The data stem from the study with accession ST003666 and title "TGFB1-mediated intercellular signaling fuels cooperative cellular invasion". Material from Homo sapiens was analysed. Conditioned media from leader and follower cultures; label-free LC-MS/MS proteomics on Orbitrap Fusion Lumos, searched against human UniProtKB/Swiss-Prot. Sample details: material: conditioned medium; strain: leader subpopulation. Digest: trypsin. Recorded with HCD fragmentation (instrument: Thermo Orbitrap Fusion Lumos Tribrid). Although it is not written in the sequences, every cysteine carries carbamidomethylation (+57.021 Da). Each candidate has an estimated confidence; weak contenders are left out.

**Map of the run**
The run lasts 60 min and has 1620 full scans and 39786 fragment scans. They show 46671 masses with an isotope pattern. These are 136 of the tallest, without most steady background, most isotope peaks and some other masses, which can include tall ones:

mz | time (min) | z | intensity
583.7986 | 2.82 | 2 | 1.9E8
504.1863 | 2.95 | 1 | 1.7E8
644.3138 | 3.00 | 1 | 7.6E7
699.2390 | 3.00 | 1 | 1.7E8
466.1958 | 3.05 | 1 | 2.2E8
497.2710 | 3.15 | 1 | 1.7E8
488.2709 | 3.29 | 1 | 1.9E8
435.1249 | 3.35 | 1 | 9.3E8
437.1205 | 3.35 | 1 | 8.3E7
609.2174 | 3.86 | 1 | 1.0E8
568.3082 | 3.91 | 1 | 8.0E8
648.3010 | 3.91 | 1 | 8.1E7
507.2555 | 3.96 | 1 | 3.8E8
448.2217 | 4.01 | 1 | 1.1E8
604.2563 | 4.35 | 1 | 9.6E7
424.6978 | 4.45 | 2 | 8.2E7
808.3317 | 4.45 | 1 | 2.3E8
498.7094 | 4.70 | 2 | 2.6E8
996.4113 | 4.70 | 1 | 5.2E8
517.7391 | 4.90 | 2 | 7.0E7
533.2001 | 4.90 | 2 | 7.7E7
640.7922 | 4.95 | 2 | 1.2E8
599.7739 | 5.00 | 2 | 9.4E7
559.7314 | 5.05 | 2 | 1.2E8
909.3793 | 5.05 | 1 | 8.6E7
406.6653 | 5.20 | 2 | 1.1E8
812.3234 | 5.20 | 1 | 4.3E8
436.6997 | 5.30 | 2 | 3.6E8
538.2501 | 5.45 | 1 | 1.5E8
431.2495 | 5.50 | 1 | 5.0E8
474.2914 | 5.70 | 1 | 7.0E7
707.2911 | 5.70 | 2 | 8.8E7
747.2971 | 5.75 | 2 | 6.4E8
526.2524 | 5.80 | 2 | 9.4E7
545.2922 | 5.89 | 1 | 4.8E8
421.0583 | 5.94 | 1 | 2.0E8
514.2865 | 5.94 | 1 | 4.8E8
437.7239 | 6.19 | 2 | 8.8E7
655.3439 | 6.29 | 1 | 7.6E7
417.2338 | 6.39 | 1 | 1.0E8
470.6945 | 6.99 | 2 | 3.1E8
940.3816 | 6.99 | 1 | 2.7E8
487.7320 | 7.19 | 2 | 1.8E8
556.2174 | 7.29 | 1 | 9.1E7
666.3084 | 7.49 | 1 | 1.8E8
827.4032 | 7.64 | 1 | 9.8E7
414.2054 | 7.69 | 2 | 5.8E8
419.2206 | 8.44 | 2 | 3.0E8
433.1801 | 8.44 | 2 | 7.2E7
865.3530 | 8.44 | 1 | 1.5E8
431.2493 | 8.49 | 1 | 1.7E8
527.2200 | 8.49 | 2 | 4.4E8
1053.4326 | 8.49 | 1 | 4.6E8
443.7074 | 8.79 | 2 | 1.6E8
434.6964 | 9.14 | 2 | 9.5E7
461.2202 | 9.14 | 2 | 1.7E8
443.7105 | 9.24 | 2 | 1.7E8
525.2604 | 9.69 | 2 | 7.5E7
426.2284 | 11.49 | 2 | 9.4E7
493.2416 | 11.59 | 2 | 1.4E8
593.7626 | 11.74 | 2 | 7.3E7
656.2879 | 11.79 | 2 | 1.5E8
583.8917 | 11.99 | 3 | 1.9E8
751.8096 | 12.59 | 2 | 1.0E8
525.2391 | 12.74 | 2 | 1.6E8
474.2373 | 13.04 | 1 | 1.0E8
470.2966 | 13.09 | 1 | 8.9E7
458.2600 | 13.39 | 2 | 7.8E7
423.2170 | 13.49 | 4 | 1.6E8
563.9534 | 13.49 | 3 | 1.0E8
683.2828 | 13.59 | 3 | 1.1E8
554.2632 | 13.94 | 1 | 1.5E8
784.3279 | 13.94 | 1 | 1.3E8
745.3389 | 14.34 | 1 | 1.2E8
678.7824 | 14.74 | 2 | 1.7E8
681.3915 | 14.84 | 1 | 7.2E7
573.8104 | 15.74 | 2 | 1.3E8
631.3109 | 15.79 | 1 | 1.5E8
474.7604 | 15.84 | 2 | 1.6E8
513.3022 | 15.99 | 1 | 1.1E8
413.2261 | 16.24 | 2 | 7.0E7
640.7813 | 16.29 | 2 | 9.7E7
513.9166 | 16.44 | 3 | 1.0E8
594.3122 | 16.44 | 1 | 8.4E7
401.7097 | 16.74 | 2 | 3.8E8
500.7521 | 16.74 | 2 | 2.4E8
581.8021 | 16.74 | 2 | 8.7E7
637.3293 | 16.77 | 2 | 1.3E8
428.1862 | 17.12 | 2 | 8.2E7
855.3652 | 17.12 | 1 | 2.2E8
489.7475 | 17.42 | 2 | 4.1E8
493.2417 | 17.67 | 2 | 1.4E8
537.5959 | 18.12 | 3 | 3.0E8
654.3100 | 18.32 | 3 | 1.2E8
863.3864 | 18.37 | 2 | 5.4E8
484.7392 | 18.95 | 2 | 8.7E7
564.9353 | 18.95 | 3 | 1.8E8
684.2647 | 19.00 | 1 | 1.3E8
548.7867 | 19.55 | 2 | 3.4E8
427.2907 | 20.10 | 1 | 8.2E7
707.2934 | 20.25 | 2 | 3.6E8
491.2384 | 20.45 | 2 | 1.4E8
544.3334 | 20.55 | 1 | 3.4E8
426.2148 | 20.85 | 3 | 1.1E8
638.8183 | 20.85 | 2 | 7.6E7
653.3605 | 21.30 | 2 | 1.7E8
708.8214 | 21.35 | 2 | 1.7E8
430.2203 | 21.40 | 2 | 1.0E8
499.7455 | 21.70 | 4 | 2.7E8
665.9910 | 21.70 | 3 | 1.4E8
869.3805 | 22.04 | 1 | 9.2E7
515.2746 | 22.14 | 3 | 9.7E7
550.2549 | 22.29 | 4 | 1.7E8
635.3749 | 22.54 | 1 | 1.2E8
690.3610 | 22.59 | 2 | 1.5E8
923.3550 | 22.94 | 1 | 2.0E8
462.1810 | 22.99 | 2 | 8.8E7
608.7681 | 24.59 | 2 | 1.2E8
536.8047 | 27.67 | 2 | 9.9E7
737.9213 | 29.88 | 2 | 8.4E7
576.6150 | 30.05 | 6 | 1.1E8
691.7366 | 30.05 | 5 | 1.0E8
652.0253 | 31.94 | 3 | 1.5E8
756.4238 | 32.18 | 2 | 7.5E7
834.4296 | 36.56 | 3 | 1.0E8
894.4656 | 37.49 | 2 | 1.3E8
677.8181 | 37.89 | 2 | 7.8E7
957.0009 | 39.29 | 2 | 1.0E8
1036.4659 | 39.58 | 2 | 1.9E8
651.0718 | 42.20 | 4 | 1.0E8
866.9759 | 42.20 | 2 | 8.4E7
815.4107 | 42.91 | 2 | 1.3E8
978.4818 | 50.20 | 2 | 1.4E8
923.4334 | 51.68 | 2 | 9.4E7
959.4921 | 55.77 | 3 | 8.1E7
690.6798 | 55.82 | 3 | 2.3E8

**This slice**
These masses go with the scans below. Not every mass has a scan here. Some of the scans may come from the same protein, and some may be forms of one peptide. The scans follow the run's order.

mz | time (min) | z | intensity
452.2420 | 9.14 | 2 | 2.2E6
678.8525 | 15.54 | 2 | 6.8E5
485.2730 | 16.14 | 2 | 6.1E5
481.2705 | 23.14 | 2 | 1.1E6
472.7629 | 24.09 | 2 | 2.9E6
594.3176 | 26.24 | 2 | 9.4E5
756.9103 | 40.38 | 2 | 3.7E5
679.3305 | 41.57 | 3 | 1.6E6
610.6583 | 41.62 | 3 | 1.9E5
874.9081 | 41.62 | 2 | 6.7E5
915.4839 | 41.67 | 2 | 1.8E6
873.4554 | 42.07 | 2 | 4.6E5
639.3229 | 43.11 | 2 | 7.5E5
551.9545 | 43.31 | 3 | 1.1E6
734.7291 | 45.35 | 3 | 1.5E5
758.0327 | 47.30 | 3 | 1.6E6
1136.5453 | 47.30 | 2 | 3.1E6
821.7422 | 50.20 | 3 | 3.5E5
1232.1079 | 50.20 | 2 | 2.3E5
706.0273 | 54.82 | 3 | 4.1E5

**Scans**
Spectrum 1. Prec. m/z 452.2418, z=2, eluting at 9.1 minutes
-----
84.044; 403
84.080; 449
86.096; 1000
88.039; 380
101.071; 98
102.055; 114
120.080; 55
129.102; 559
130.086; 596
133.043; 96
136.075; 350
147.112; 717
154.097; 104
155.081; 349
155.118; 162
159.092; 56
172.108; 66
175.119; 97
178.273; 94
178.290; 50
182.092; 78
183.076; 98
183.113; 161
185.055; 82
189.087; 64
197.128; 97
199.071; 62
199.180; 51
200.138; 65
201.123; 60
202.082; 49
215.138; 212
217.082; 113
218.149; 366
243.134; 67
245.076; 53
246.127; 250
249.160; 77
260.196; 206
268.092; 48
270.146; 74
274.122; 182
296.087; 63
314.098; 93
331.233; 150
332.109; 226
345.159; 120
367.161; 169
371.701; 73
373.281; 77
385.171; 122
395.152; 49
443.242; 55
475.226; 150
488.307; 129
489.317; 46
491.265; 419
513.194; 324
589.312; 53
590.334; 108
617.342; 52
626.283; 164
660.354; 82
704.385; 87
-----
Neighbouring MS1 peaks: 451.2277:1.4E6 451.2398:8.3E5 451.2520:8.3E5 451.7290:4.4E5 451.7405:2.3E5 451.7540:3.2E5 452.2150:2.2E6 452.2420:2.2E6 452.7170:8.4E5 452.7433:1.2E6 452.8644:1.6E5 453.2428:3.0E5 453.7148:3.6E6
Fragment ions: 86.096 (imm(L/I)), 147.112 (y1), 130.086 (y1-NH3), 129.102 (y1-H2O), 84.080 (imm(K-NH3)), 84.044 (imm(E-H2O)), 88.039 (imm(D)), 513.194 (b5-H2O), 332.109 (int(SED)), 260.196 (y2), 626.283 (b6-H2O), 488.307 (y4), 102.055 (imm(E)), 101.071 (a1), 183.076 (b2-NH3), 314.098 (int(SED-H2O)), 704.385 (y6), 182.092 (b2-H2O), 373.281 (y3), 172.108 (a2), 443.242 (parent-H2O^2)
Proposed peptide: QASEDLLK
Confidence in the match: probable

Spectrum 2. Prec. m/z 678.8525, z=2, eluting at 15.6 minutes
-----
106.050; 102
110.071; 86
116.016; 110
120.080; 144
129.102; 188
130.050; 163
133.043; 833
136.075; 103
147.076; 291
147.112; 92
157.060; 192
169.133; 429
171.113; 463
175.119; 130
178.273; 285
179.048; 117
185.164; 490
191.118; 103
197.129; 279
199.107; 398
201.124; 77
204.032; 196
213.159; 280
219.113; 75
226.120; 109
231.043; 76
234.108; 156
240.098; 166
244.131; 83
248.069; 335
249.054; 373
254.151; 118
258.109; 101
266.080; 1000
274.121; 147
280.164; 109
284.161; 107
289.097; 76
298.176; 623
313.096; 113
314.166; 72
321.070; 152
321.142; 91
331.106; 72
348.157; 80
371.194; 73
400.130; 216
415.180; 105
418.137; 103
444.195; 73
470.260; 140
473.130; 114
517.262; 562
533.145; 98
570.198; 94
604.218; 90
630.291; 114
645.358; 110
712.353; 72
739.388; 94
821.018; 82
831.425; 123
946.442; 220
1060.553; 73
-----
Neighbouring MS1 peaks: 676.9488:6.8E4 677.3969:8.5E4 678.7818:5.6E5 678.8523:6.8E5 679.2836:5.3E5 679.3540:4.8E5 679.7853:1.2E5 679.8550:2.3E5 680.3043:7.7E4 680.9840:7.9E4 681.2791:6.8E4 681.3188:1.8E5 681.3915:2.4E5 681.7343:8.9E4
Fragment ions: 298.176 (b3), 517.262 (y5), 171.113 (a2), 199.107 (b2), 147.076 (y1), 946.442 (y9), 130.050 (y1-NH3), 234.108 (y2), 831.425 (y8), 645.358 (y6), 280.164 (b3-H2O), 284.161 (int(PVS)), 415.180 (int(IDAD)), 321.142 (y3), 371.194 (int(PVSS)), 712.353 (b7)
Proposed peptide: TPVIDADKPVSSQ
Confidence in the match: secure

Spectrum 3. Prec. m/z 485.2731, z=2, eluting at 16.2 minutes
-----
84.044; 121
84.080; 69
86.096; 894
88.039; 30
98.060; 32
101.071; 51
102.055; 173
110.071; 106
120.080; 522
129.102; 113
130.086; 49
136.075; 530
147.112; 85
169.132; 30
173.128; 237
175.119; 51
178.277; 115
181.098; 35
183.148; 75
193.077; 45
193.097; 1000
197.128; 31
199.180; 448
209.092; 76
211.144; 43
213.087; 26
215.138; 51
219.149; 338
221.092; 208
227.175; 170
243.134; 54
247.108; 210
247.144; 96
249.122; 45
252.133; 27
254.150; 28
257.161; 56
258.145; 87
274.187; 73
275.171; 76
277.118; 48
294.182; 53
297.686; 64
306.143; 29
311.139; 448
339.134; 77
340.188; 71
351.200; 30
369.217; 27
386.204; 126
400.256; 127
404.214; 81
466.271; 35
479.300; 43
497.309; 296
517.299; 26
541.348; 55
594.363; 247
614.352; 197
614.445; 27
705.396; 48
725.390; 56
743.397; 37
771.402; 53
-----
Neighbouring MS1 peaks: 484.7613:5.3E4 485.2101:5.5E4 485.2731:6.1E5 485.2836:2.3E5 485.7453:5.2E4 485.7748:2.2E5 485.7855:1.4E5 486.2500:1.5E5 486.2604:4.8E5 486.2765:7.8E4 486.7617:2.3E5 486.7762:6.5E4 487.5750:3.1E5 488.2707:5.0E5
Fragment ions: 120.080 (imm(F)), 219.149 (a2), 497.309 (y5), 594.363 (y6), 102.055 (imm(E)), 400.256 (y4), 84.044 (imm(E-H2O)), 129.102 (y1-H2O), 247.144 (b2), 147.112 (y1), 84.080 (imm(K-NH3)), 297.686 (y6^2), 130.086 (y1-NH3), 705.396 (y7-H2O), 254.150 (int(PGV)), 252.133 (int(PPG))
Proposed peptide: VFEPPPGVK
Confidence in the match: probable

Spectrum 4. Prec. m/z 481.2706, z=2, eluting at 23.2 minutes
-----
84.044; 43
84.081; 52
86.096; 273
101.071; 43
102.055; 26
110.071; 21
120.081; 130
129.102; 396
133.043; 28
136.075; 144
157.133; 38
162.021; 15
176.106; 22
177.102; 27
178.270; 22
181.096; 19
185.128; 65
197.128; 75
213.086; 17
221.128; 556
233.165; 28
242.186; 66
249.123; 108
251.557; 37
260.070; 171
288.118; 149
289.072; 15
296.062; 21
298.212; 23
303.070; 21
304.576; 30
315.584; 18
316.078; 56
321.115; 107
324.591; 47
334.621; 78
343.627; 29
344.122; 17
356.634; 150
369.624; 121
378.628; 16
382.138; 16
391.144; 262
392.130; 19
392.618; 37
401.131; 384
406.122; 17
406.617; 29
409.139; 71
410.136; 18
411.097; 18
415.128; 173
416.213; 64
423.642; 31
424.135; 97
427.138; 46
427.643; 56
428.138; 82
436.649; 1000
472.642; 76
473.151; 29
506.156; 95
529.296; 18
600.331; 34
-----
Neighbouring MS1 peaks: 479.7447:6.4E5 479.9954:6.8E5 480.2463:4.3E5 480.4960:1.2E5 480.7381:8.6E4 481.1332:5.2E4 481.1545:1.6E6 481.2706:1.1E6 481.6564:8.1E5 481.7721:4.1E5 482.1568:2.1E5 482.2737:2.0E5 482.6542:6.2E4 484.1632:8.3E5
Fragment ions: 221.128 (a2), 86.096 (imm(L/I)), 288.118 (y3), 120.081 (imm(F)), 249.123 (b2), 416.213 (y4), 84.081 (imm(K-NH3)), 600.331 (y6), 298.212 (int(IAI)), 529.296 (y5)
Proposed peptide: TFIAIKPDG
Confidence in the match: favoured

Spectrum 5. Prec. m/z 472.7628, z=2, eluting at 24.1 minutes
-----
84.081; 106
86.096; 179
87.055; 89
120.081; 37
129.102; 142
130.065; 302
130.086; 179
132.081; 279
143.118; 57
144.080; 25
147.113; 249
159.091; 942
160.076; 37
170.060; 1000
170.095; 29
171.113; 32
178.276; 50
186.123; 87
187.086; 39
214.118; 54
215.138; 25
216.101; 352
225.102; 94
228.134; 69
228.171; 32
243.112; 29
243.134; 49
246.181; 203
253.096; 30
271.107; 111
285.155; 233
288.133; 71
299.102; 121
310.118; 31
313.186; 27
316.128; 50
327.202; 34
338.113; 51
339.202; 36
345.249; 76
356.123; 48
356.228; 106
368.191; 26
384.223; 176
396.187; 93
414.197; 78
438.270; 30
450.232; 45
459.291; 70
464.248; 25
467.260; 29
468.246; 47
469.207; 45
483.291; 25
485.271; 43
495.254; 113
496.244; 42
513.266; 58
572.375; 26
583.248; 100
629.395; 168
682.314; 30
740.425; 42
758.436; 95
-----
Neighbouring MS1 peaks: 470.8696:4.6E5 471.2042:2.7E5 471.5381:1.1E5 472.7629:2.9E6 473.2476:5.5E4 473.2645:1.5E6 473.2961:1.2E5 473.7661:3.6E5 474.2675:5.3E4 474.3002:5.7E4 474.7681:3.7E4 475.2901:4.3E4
Fragment ions: 159.091 (imm(W)), 147.113 (y1), 285.155 (int(GLN)), 246.181 (y2), 86.096 (imm(L/I)), 130.086 (y1-NH3), 384.223 (int(GLNV)), 629.395 (y6), 129.102 (y1-H2O), 84.081 (imm(K-NH3)), 583.248 (b5-NH3), 758.436 (y7), 87.055 (imm(N)), 414.197 (int(EGLN)), 345.249 (y3), 288.133 (a2), 459.291 (y4), 316.128 (b2), 740.425 (y7-H2O), 327.202 (int(LNV)), 228.171 (y2-H2O), 682.314 (b6-NH3), 313.186 (int(NVV)), 572.375 (y5), 464.248 (parent-NH3^2)
Proposed peptide: WEGLNVVK
Confidence in the match: secure

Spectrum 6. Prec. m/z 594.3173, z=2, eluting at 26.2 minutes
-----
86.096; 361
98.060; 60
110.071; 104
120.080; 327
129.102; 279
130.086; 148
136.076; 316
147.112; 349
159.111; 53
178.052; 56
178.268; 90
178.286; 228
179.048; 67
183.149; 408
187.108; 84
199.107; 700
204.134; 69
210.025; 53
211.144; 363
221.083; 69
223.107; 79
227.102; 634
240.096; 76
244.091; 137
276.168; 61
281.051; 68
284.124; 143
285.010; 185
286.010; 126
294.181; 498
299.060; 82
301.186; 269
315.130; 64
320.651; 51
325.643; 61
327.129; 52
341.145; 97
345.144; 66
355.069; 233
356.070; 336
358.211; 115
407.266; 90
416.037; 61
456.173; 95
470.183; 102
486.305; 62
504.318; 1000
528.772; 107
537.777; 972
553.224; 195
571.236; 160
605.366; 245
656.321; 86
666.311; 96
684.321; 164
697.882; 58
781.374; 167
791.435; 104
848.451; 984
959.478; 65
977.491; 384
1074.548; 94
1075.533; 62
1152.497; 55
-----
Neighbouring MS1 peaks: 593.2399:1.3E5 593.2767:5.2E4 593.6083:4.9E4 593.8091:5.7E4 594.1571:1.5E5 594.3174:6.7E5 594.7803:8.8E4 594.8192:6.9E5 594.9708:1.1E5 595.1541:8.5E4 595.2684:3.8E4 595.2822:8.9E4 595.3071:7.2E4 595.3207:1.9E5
Fragment ions: 504.318 (y4), 848.451 (y8), 537.777 (y10^2), 199.107 (int(TP)), 227.102 (int(PE)), 294.181 (y2), 183.149 (a2), 977.491 (y9), 211.144 (b2), 86.096 (imm(L/I)), 147.112 (y1), 120.080 (imm(F)), 129.102 (y1-H2O), 605.366 (y5), 781.374 (b8), 684.321 (b7), 571.236 (int(PEGGET)), 130.086 (y1-NH3), 284.124 (int(PEG)), 244.091 (int(EGG)), 358.211 (int(PLF)), 528.772 (y10-H2O^2), 791.435 (y7), 341.145 (int(PEGG)), 666.311 (b7-H2O), 1074.548 (y10), 407.266 (y3), 656.321 (a7), 959.478 (y9-H2O), 486.305 (y4-H2O)
Proposed peptide: LPEGGETPLFK
Confidence in the match: probable
Competing matches: LPEGGETPIFK, outside chance
Mass alone cannot separate the I and L versions.

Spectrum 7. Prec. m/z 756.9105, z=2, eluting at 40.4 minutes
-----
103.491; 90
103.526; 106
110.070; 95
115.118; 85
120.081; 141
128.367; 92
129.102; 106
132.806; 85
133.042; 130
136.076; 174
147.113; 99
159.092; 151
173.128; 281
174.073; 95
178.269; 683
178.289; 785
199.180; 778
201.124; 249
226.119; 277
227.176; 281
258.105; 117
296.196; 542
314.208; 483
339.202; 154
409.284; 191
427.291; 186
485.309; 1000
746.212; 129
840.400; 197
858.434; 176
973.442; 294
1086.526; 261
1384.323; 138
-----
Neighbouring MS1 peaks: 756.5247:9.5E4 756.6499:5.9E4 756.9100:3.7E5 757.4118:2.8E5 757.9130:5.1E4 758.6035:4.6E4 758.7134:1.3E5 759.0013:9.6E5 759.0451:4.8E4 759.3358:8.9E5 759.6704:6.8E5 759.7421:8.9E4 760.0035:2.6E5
Fragment ions: 485.309 (y4), 199.180 (a2), 296.196 (b3-H2O), 314.208 (b3), 973.442 (y8), 227.176 (b2), 173.128 (int(IS-CO)), 226.119 (int(PQ)), 1086.526 (y9), 201.124 (int(IS)), 840.400 (y7-H2O), 409.284 (b4-H2O), 427.291 (b4), 339.202 (int(PQL)), 129.102 (y1-H2O), 147.113 (y1)
Proposed peptide: IISLLDEDEPQLK
Confidence in the match: secure

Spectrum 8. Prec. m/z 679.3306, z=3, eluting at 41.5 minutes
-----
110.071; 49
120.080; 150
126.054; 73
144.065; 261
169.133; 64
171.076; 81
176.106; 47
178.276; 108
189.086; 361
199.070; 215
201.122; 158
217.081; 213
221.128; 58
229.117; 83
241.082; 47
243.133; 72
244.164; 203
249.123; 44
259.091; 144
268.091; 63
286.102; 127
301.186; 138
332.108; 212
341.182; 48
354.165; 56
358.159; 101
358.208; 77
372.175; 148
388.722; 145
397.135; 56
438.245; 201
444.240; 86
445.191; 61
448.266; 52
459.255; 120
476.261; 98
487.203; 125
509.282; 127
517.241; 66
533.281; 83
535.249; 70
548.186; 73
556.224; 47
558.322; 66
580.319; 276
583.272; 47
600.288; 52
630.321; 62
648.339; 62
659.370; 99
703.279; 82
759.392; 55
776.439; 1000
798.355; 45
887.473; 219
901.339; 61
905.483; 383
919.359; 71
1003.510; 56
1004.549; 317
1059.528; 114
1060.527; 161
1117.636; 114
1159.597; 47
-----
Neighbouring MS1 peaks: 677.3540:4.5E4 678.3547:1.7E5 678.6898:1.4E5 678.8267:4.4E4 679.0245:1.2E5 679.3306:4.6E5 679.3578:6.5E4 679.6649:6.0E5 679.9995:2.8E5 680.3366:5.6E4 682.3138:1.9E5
Fragment ions: 776.439 (y8), 905.483 (y9), 189.086 (a2), 1004.549 (y10), 580.319 (y6), 887.473 (y9-H2O), 199.070 (b2-H2O), 217.081 (b2), 332.108 (int(SED)), 244.164 (y2), 438.245 (y4), 201.122 (int(DI-CO)), 372.175 (int(IEE)), 388.722 (y8^2), 259.091 (int(EE)), 301.186 (y3), 286.102 (b3-H2O), 509.282 (y5), 487.203 (int(EDIE)), 1117.636 (y11), 358.159 (int(EDI)), 476.261 (int(PVAAH)), 444.240 (y9-H2O^2), 229.117 (int(DI)), 533.281 (int(PVAAHG)), 548.186 (b5), 243.133 (int(IE)), 919.359 (b8), 901.339 (b8-H2O), 445.191 (int(SEDI)), 354.165 (int(IEE-H2O)), 110.071 (imm(H)), 241.082 (int(EE-H2O))
Proposed peptide: DTSEDIEELVEPVAAHGPK
Confidence in the match: secure

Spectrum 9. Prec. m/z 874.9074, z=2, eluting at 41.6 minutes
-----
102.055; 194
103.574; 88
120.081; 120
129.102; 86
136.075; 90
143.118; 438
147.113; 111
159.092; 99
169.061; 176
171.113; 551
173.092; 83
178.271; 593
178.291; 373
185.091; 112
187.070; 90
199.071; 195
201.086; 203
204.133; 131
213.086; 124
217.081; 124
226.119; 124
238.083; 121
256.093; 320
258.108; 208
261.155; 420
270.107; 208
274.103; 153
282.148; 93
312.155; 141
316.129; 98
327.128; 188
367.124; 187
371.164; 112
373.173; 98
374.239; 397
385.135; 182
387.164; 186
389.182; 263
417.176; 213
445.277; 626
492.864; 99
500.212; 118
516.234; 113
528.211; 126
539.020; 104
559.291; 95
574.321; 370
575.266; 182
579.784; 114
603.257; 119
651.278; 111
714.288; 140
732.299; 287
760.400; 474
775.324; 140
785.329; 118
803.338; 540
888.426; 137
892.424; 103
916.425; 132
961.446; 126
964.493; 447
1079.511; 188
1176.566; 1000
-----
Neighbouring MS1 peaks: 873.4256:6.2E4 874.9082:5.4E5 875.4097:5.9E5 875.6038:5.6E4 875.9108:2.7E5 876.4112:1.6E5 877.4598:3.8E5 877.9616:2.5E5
Fragment ions: 1176.566 (y11), 445.277 (y5), 171.113 (b2), 760.400 (y7), 964.493 (y9), 143.118 (a2), 261.155 (y3), 374.239 (y4), 574.321 (y6), 256.093 (int(EGS-H2O)), 732.299 (int(PDGFWE)), 417.176 (int(PDGF)), 270.107 (int(PDG)), 258.108 (int(AEG)), 201.086 (int(AE)), 199.071 (int(SE-H2O)), 102.055 (imm(E)), 1079.511 (y10), 387.164 (int(WEA)), 169.061 (int(EG-H2O)), 274.103 (int(EGS)), 204.133 (y2), 217.081 (int(SE)), 213.086 (int(PD)), 120.081 (imm(F)), 603.257 (int(PDGFW)), 785.329 (b8), 579.784 (y11-H2O^2), 185.091 (int(PD-CO)), 147.113 (y1), 159.092 (imm(W)), 316.129 (int(WE)), 282.148 (b3-H2O), 187.070 (int(EG)), 129.102 (y1-H2O), 173.092 (int(AE-CO))
Proposed peptide: VAEGSEPDGFWEALGGK
Confidence in the match: secure

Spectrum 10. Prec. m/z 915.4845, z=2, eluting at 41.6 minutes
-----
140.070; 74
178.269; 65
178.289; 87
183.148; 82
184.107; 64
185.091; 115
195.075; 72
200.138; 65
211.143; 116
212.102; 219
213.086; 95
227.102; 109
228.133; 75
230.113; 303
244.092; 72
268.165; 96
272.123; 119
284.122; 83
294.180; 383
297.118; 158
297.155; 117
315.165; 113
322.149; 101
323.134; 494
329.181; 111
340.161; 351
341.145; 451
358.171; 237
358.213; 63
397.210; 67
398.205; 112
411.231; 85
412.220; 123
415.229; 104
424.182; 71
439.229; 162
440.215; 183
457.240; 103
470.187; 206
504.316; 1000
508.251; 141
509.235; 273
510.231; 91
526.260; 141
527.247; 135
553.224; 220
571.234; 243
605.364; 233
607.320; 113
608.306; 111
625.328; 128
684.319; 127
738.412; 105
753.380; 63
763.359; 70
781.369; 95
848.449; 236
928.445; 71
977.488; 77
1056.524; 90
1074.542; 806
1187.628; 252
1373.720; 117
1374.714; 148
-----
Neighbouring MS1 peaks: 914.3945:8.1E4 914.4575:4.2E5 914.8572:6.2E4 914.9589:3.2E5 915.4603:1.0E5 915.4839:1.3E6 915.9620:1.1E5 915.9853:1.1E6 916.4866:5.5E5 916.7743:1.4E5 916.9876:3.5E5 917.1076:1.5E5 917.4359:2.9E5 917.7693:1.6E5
Compared with scan 6, this peptide measures about 642.33 Da heavier. The peaks in common include scan 6's y2, y4, y5, y8, y9 and y10.
Fragment ions: 504.316 (y4), 1074.542 (y10), 341.145 (b3-NH3), 294.180 (y2), 340.161 (b3-H2O), 230.113 (b2), 1187.628 (y11), 571.234 (int(PEGGET)), 358.171 (b3), 848.449 (y8), 605.364 (y5), 212.102 (b2-H2O), 470.187 (int(PEGGE)), 440.215 (b4-NH3), 439.229 (b4-H2O), 1374.714 (y13 isotope), 526.260 (b5-H2O), 527.247 (b5-NH3), 625.328 (b6-H2O), 297.155 (int(QVS-H2O)), 1373.720 (y13), 211.143 (int(LP)), 315.165 (int(QVS)), 329.181 (int(TQV)), 227.102 (int(PE)), 738.412 (b7-H2O), 457.240 (b4), 213.086 (b2-NH3), 1056.524 (y10-H2O), 284.122 (int(PEG)), 183.148 (int(LP-CO)), 977.488 (y9), 228.133 (int(QV)), 244.092 (int(EGG)), 200.138 (int(QV-CO)), 358.213 (int(PLF))
Proposed peptide: QTQVSVLPEGGETPLFK
Confidence in the match: secure

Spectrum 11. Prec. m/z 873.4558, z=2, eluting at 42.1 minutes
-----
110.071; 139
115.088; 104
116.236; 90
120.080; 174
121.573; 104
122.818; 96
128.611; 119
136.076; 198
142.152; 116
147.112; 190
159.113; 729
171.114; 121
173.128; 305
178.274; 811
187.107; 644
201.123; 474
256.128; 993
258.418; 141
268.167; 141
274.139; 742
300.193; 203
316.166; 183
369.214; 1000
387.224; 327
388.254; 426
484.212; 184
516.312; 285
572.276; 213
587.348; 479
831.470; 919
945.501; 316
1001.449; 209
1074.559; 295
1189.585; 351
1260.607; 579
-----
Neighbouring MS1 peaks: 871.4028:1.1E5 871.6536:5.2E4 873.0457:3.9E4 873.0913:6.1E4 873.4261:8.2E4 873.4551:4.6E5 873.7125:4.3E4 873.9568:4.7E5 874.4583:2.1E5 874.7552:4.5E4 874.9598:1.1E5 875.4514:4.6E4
Fragment ions: 369.214 (b4-H2O), 256.128 (b3-H2O), 831.470 (y8), 274.139 (b3), 159.113 (a2), 187.107 (b2), 1260.607 (y12), 587.348 (y6), 201.123 (int(SL)), 388.254 (y4), 1189.585 (y11), 387.224 (b4), 945.501 (y9), 173.128 (int(SL-CO)), 1074.559 (y10), 516.312 (y5), 300.193 (int(VSL)), 147.112 (y1), 316.166 (int(PFA)), 120.080 (imm(F)), 171.114 (int(VA))
Proposed peptide: SVSLVADENPFAQGALK
Confidence in the match: secure

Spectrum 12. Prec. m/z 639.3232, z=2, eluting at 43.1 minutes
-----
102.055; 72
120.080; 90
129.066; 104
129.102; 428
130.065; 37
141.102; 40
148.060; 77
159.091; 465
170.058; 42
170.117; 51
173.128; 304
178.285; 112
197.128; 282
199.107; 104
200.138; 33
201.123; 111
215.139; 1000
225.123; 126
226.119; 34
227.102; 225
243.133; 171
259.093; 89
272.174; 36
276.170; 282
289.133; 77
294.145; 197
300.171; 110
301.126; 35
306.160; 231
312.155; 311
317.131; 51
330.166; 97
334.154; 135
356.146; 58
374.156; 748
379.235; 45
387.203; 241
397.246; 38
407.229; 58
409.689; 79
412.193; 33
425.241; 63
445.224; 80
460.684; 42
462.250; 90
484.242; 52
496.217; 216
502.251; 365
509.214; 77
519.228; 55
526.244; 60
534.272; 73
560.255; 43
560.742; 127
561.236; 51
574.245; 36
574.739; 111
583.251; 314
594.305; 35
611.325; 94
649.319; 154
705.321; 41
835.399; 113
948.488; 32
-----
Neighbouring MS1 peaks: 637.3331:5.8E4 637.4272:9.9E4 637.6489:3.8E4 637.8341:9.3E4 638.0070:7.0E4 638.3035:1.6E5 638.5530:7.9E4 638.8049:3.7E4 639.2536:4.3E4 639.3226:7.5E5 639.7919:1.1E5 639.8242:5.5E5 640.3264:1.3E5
Fragment ions: 215.139 (a2), 374.156 (y3), 159.091 (imm(W)), 502.251 (y4), 312.155 (b3-H2O), 173.128 (int(IS-CO)), 276.170 (int(FK)), 387.203 (int(SLW)), 306.160 (int(WF-CO)), 227.102 (int(PE)), 243.133 (b2), 649.319 (y5), 334.154 (int(WF)), 225.123 (b2-H2O), 835.399 (y6), 201.123 (int(IS)), 300.171 (int(LW)), 199.107 (int(PE-CO)), 330.166 (b3), 611.325 (b5-H2O), 462.250 (int(WFK)), 120.080 (imm(F)), 259.093 (y2-H2O), 409.689 (y6-NH3^2), 148.060 (y1), 534.272 (int(SLWF)), 102.055 (a1), 425.241 (b4-H2O), 356.146 (y3-H2O), 484.242 (y4-H2O), 272.174 (int(LW-CO)), 948.488 (y7)
Proposed peptide: EISLWFKPEE
Confidence in the match: secure

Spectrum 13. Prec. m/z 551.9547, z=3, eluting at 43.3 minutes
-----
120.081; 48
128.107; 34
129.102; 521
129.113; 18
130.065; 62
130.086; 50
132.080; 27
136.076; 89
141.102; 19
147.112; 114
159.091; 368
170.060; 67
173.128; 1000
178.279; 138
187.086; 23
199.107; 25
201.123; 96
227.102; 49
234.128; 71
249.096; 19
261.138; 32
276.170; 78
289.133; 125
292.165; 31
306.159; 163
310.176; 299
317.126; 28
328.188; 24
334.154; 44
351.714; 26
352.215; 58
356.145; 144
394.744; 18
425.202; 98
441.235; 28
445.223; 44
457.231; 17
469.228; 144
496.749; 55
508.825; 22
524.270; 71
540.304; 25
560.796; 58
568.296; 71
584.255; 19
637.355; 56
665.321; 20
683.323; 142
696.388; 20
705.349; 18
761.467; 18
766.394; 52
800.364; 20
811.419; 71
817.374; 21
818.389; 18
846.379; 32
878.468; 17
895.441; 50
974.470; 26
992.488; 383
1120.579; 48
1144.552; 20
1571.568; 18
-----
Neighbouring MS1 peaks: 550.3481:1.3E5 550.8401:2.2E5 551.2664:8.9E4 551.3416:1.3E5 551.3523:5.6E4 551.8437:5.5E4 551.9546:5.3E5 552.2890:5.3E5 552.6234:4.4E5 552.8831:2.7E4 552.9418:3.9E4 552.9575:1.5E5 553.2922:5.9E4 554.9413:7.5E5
Fragment ions: 173.128 (a2), 129.102 (y1-H2O), 992.488 (y8), 159.091 (imm(W)), 310.176 (y2), 306.159 (int(WF-CO)), 356.145 (int(PEE)), 469.228 (int(PEEL)), 683.323 (int(PEELVD)), 147.112 (y1), 425.202 (y3), 201.123 (b2), 136.076 (imm(Y)), 276.170 (int(FK)), 568.296 (int(PEELV)), 524.270 (y4), 560.796 (y9^2), 637.355 (y5), 496.749 (y8^2), 766.394 (y6), 130.086 (y1-NH3), 895.441 (y7), 227.102 (int(PE)), 1120.579 (y9), 120.081 (imm(F)), 334.154 (int(WF)), 292.165 (y2-H2O), 199.107 (int(PE-CO)), 328.188 (int(LVD)), 457.231 (int(ELVD))
Proposed peptide: SLWFKPEELVDYK
Confidence in the match: secure

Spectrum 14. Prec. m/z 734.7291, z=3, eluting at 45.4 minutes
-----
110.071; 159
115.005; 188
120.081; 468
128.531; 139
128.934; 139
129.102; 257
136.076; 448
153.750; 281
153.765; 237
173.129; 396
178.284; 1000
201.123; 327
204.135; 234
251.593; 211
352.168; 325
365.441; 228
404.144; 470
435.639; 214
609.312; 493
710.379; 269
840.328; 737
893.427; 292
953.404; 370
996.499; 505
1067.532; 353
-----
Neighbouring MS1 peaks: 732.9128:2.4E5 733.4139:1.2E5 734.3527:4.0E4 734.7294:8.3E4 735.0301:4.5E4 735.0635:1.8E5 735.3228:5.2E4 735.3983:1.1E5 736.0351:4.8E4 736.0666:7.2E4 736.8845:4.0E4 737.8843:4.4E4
Fragment ions: 996.499 (b9), 609.312 (y5), 136.076 (imm(Y)), 173.129 (a2), 1067.532 (b10), 201.123 (b2), 710.379 (y6), 129.102 (y1-H2O), 204.135 (y2)
Proposed peptide: VTGNLRPEEALQALTIYEGK
Confidence in the match: probable

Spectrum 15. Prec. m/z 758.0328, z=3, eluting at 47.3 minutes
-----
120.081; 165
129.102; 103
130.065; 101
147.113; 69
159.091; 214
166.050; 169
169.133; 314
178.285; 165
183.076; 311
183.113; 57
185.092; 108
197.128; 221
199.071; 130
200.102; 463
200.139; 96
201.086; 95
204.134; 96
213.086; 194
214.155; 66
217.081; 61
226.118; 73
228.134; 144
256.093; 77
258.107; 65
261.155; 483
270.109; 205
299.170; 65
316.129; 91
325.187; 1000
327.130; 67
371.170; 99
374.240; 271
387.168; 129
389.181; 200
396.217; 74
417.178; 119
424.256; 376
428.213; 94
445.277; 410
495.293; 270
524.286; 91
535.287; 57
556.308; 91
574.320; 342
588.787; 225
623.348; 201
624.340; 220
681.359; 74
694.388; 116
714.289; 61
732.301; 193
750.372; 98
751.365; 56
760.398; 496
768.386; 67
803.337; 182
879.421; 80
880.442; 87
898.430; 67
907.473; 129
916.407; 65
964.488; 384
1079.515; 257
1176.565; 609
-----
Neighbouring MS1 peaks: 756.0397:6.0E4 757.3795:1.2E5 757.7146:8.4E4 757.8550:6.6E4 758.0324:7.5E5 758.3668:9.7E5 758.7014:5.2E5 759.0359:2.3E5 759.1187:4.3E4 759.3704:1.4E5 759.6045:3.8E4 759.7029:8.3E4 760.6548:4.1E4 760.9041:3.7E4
Against scan 9, this peptide measures about 523.28 Da heavier. The peaks in common include scan 9's y3, y4, y5, y6, y7, y9, y10 and y11. Moved by the same mass: that scan's b2 to 694.388 (b7 here).
Fragment ions: 325.187 (int(QPV)), 1176.565 (y11), 760.398 (y7), 261.155 (y3), 200.102 (b2), 445.277 (y5), 964.488 (y9), 424.256 (int(PVQV)), 574.320 (y6), 169.133 (int(PV-CO)), 183.076 (b2-NH3), 374.240 (y4), 495.293 (int(PVQVA)), 1079.515 (y10), 588.787 (y11^2), 197.128 (int(PV)), 159.091 (imm(W)), 270.109 (int(PDG)), 623.348 (b6), 213.086 (int(PD)), 732.301 (int(PDGFWE)), 120.081 (imm(F)), 228.134 (int(VQ)), 199.071 (int(SE-H2O)), 387.168 (int(WEA)), 907.473 (y8), 417.178 (int(PDGF)), 694.388 (b7), 185.092 (int(PD-CO)), 129.102 (y1-H2O), 200.139 (int(VQ-CO)), 204.134 (y2), 201.086 (int(AE)), 428.213 (int(QVAE)), 316.129 (int(WE)), 524.286 (b5), 556.308 (y6-H2O), 226.118 (int(QP)), 147.113 (y1), 299.170 (int(QVA)), 258.107 (int(AEG)), 217.081 (int(SE))
Proposed peptide: AQPVQVAEGSEPDGFWEALGGK
Confidence in the match: secure

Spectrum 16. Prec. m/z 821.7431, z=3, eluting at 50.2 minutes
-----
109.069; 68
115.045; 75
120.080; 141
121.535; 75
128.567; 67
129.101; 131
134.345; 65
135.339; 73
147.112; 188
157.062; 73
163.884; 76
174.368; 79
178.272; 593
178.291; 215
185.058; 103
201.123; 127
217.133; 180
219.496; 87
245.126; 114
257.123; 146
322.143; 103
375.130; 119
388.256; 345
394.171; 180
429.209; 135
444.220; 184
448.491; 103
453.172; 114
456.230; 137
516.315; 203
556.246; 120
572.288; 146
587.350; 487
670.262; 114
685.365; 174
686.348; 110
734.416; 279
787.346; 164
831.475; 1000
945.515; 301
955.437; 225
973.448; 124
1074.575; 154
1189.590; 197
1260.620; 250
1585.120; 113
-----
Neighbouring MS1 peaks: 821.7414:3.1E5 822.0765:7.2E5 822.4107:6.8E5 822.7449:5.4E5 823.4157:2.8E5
Against scan 11, this peptide measures about 717.31 Da heavier. Shared peaks include that scan's y4, y5, y6, y8, y9, y10, y11 and y12.
Fragment ions: 831.475 (y8), 587.350 (y6), 388.256 (y4), 945.515 (y9), 734.416 (y7), 1260.620 (y12), 516.315 (y5), 1189.590 (y11), 147.112 (y1), 217.133 (int(PF-CO)), 787.346 (b9-H2O), 1074.575 (y10), 257.123 (int(AQG)), 120.080 (imm(F)), 429.209 (b5), 129.101 (y1-H2O), 201.123 (int(SL)), 973.448 (b11-H2O), 245.126 (int(PF))
Proposed peptide: VSNGAGTMSVSLVADENPFAQGALK
Confidence in the match: probable

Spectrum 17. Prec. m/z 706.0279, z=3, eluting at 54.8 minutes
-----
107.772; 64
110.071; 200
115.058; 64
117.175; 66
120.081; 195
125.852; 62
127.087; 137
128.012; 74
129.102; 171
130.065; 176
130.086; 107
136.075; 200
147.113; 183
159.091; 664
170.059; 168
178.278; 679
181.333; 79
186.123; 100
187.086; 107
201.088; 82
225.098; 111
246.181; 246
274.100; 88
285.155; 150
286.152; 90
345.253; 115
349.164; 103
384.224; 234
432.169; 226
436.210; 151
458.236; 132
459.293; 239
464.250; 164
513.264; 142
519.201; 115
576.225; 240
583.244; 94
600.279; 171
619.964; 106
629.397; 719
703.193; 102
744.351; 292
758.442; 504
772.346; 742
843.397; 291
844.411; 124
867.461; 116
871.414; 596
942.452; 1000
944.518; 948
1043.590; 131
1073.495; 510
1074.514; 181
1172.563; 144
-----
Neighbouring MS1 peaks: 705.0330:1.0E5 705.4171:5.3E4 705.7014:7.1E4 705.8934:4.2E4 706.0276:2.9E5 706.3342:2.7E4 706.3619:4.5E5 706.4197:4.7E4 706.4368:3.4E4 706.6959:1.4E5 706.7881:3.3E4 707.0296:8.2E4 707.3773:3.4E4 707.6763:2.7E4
Against scan 5, this peptide measures about 1171.55 Da heavier. Recurring here: scan 5's y1, y2, y3, y4, y6 and y7.
Fragment ions: 942.452 (b9), 944.518 (y8), 772.346 (b7), 629.397 (y6), 159.091 (imm(W)), 871.414 (b8), 1073.495 (b10), 758.442 (y7), 744.351 (b13^2), 246.181 (y2), 576.225 (b5), 459.293 (y4), 384.224 (int(GLNV)), 432.169 (b3), 110.071 (imm(H)), 136.075 (imm(Y)), 147.113 (y1), 129.102 (y1-H2O), 464.250 (y8-NH3^2), 436.210 (b8^2), 285.155 (int(GLN)), 1172.563 (b11), 1043.590 (y9), 345.253 (y3), 519.201 (b4), 225.098 (int(HS)), 130.086 (y1-NH3)
Proposed peptide: YMHSGPVVAMVWEGLNVVK
Confidence in the match: secure

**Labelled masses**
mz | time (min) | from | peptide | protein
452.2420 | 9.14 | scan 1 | QASEDLLK | a variant or close relative of NME2
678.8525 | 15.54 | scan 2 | TPVIDADKPVSSQ | DYNC1H1
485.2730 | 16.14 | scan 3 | VFEPPPGVK | DYNC1H1
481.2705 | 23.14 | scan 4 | TFIAIKPDG (uncertain) | NME2 (or a close relative), if the peptide is right
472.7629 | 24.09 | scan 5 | WEGLNVVK | NME2 (or a close relative)
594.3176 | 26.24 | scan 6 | LPEGGETPLFK | GSN (or a close relative)
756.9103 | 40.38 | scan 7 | IISLLDEDEPQLK | PSMD1
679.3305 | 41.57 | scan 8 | DTSEDIEELVEPVAAHGPK | PSMD1
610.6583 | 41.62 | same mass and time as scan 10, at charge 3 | QTQVSVLPEGGETPLFK | GSN
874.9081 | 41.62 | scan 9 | VAEGSEPDGFWEALGGK | GSN
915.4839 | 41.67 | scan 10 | QTQVSVLPEGGETPLFK | GSN
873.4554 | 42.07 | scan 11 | SVSLVADENPFAQGALK | GSN
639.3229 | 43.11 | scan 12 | EISLWFKPEE | NME2
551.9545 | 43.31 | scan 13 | SLWFKPEELVDYK | NME2
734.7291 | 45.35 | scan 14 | VTGNLRPEEALQALTIYEGK | DYNC1H1
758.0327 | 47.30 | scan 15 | AQPVQVAEGSEPDGFWEALGGK | GSN
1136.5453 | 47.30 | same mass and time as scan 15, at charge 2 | AQPVQVAEGSEPDGFWEALGGK | GSN
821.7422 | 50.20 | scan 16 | VSNGAGTMSVSLVADENPFAQGALK | GSN
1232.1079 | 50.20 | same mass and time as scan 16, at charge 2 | VSNGAGTMSVSLVADENPFAQGALK | GSN
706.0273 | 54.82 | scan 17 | YMHSGPVVAMVWEGLNVVK | a variant or close relative of NME2

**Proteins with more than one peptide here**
- Scans 1, 5, 12, 13 and 17: 5 peptides of Nucleoside diphosphate kinase B (NME2, P22392) or of its close relatives. Scan 4 may belong here too.
- Scans 2, 3 and 14: 3 peptides of Cytoplasmic dynein 1 heavy chain 1 (DYNC1H1, Q14204). These scans cover residues 122-134, 1267-1286 and 4146-4154 of its 4646 residues.
- Scans 6, 9, 10, 11, 15 and 16: 6 peptides of Gelsolin (GSN, P06396). These scans cover residues 303-327, 374-390 and 627-648 of its 782 residues. 1 of the peptides could also come from a close relative.
- Scans 7 and 8: 2 peptides of 26S proteasome non-ATPase regulatory subunit 1 (PSMD1, Q99460). These scans cover residues 8-20 and 916-934 of its 953 residues.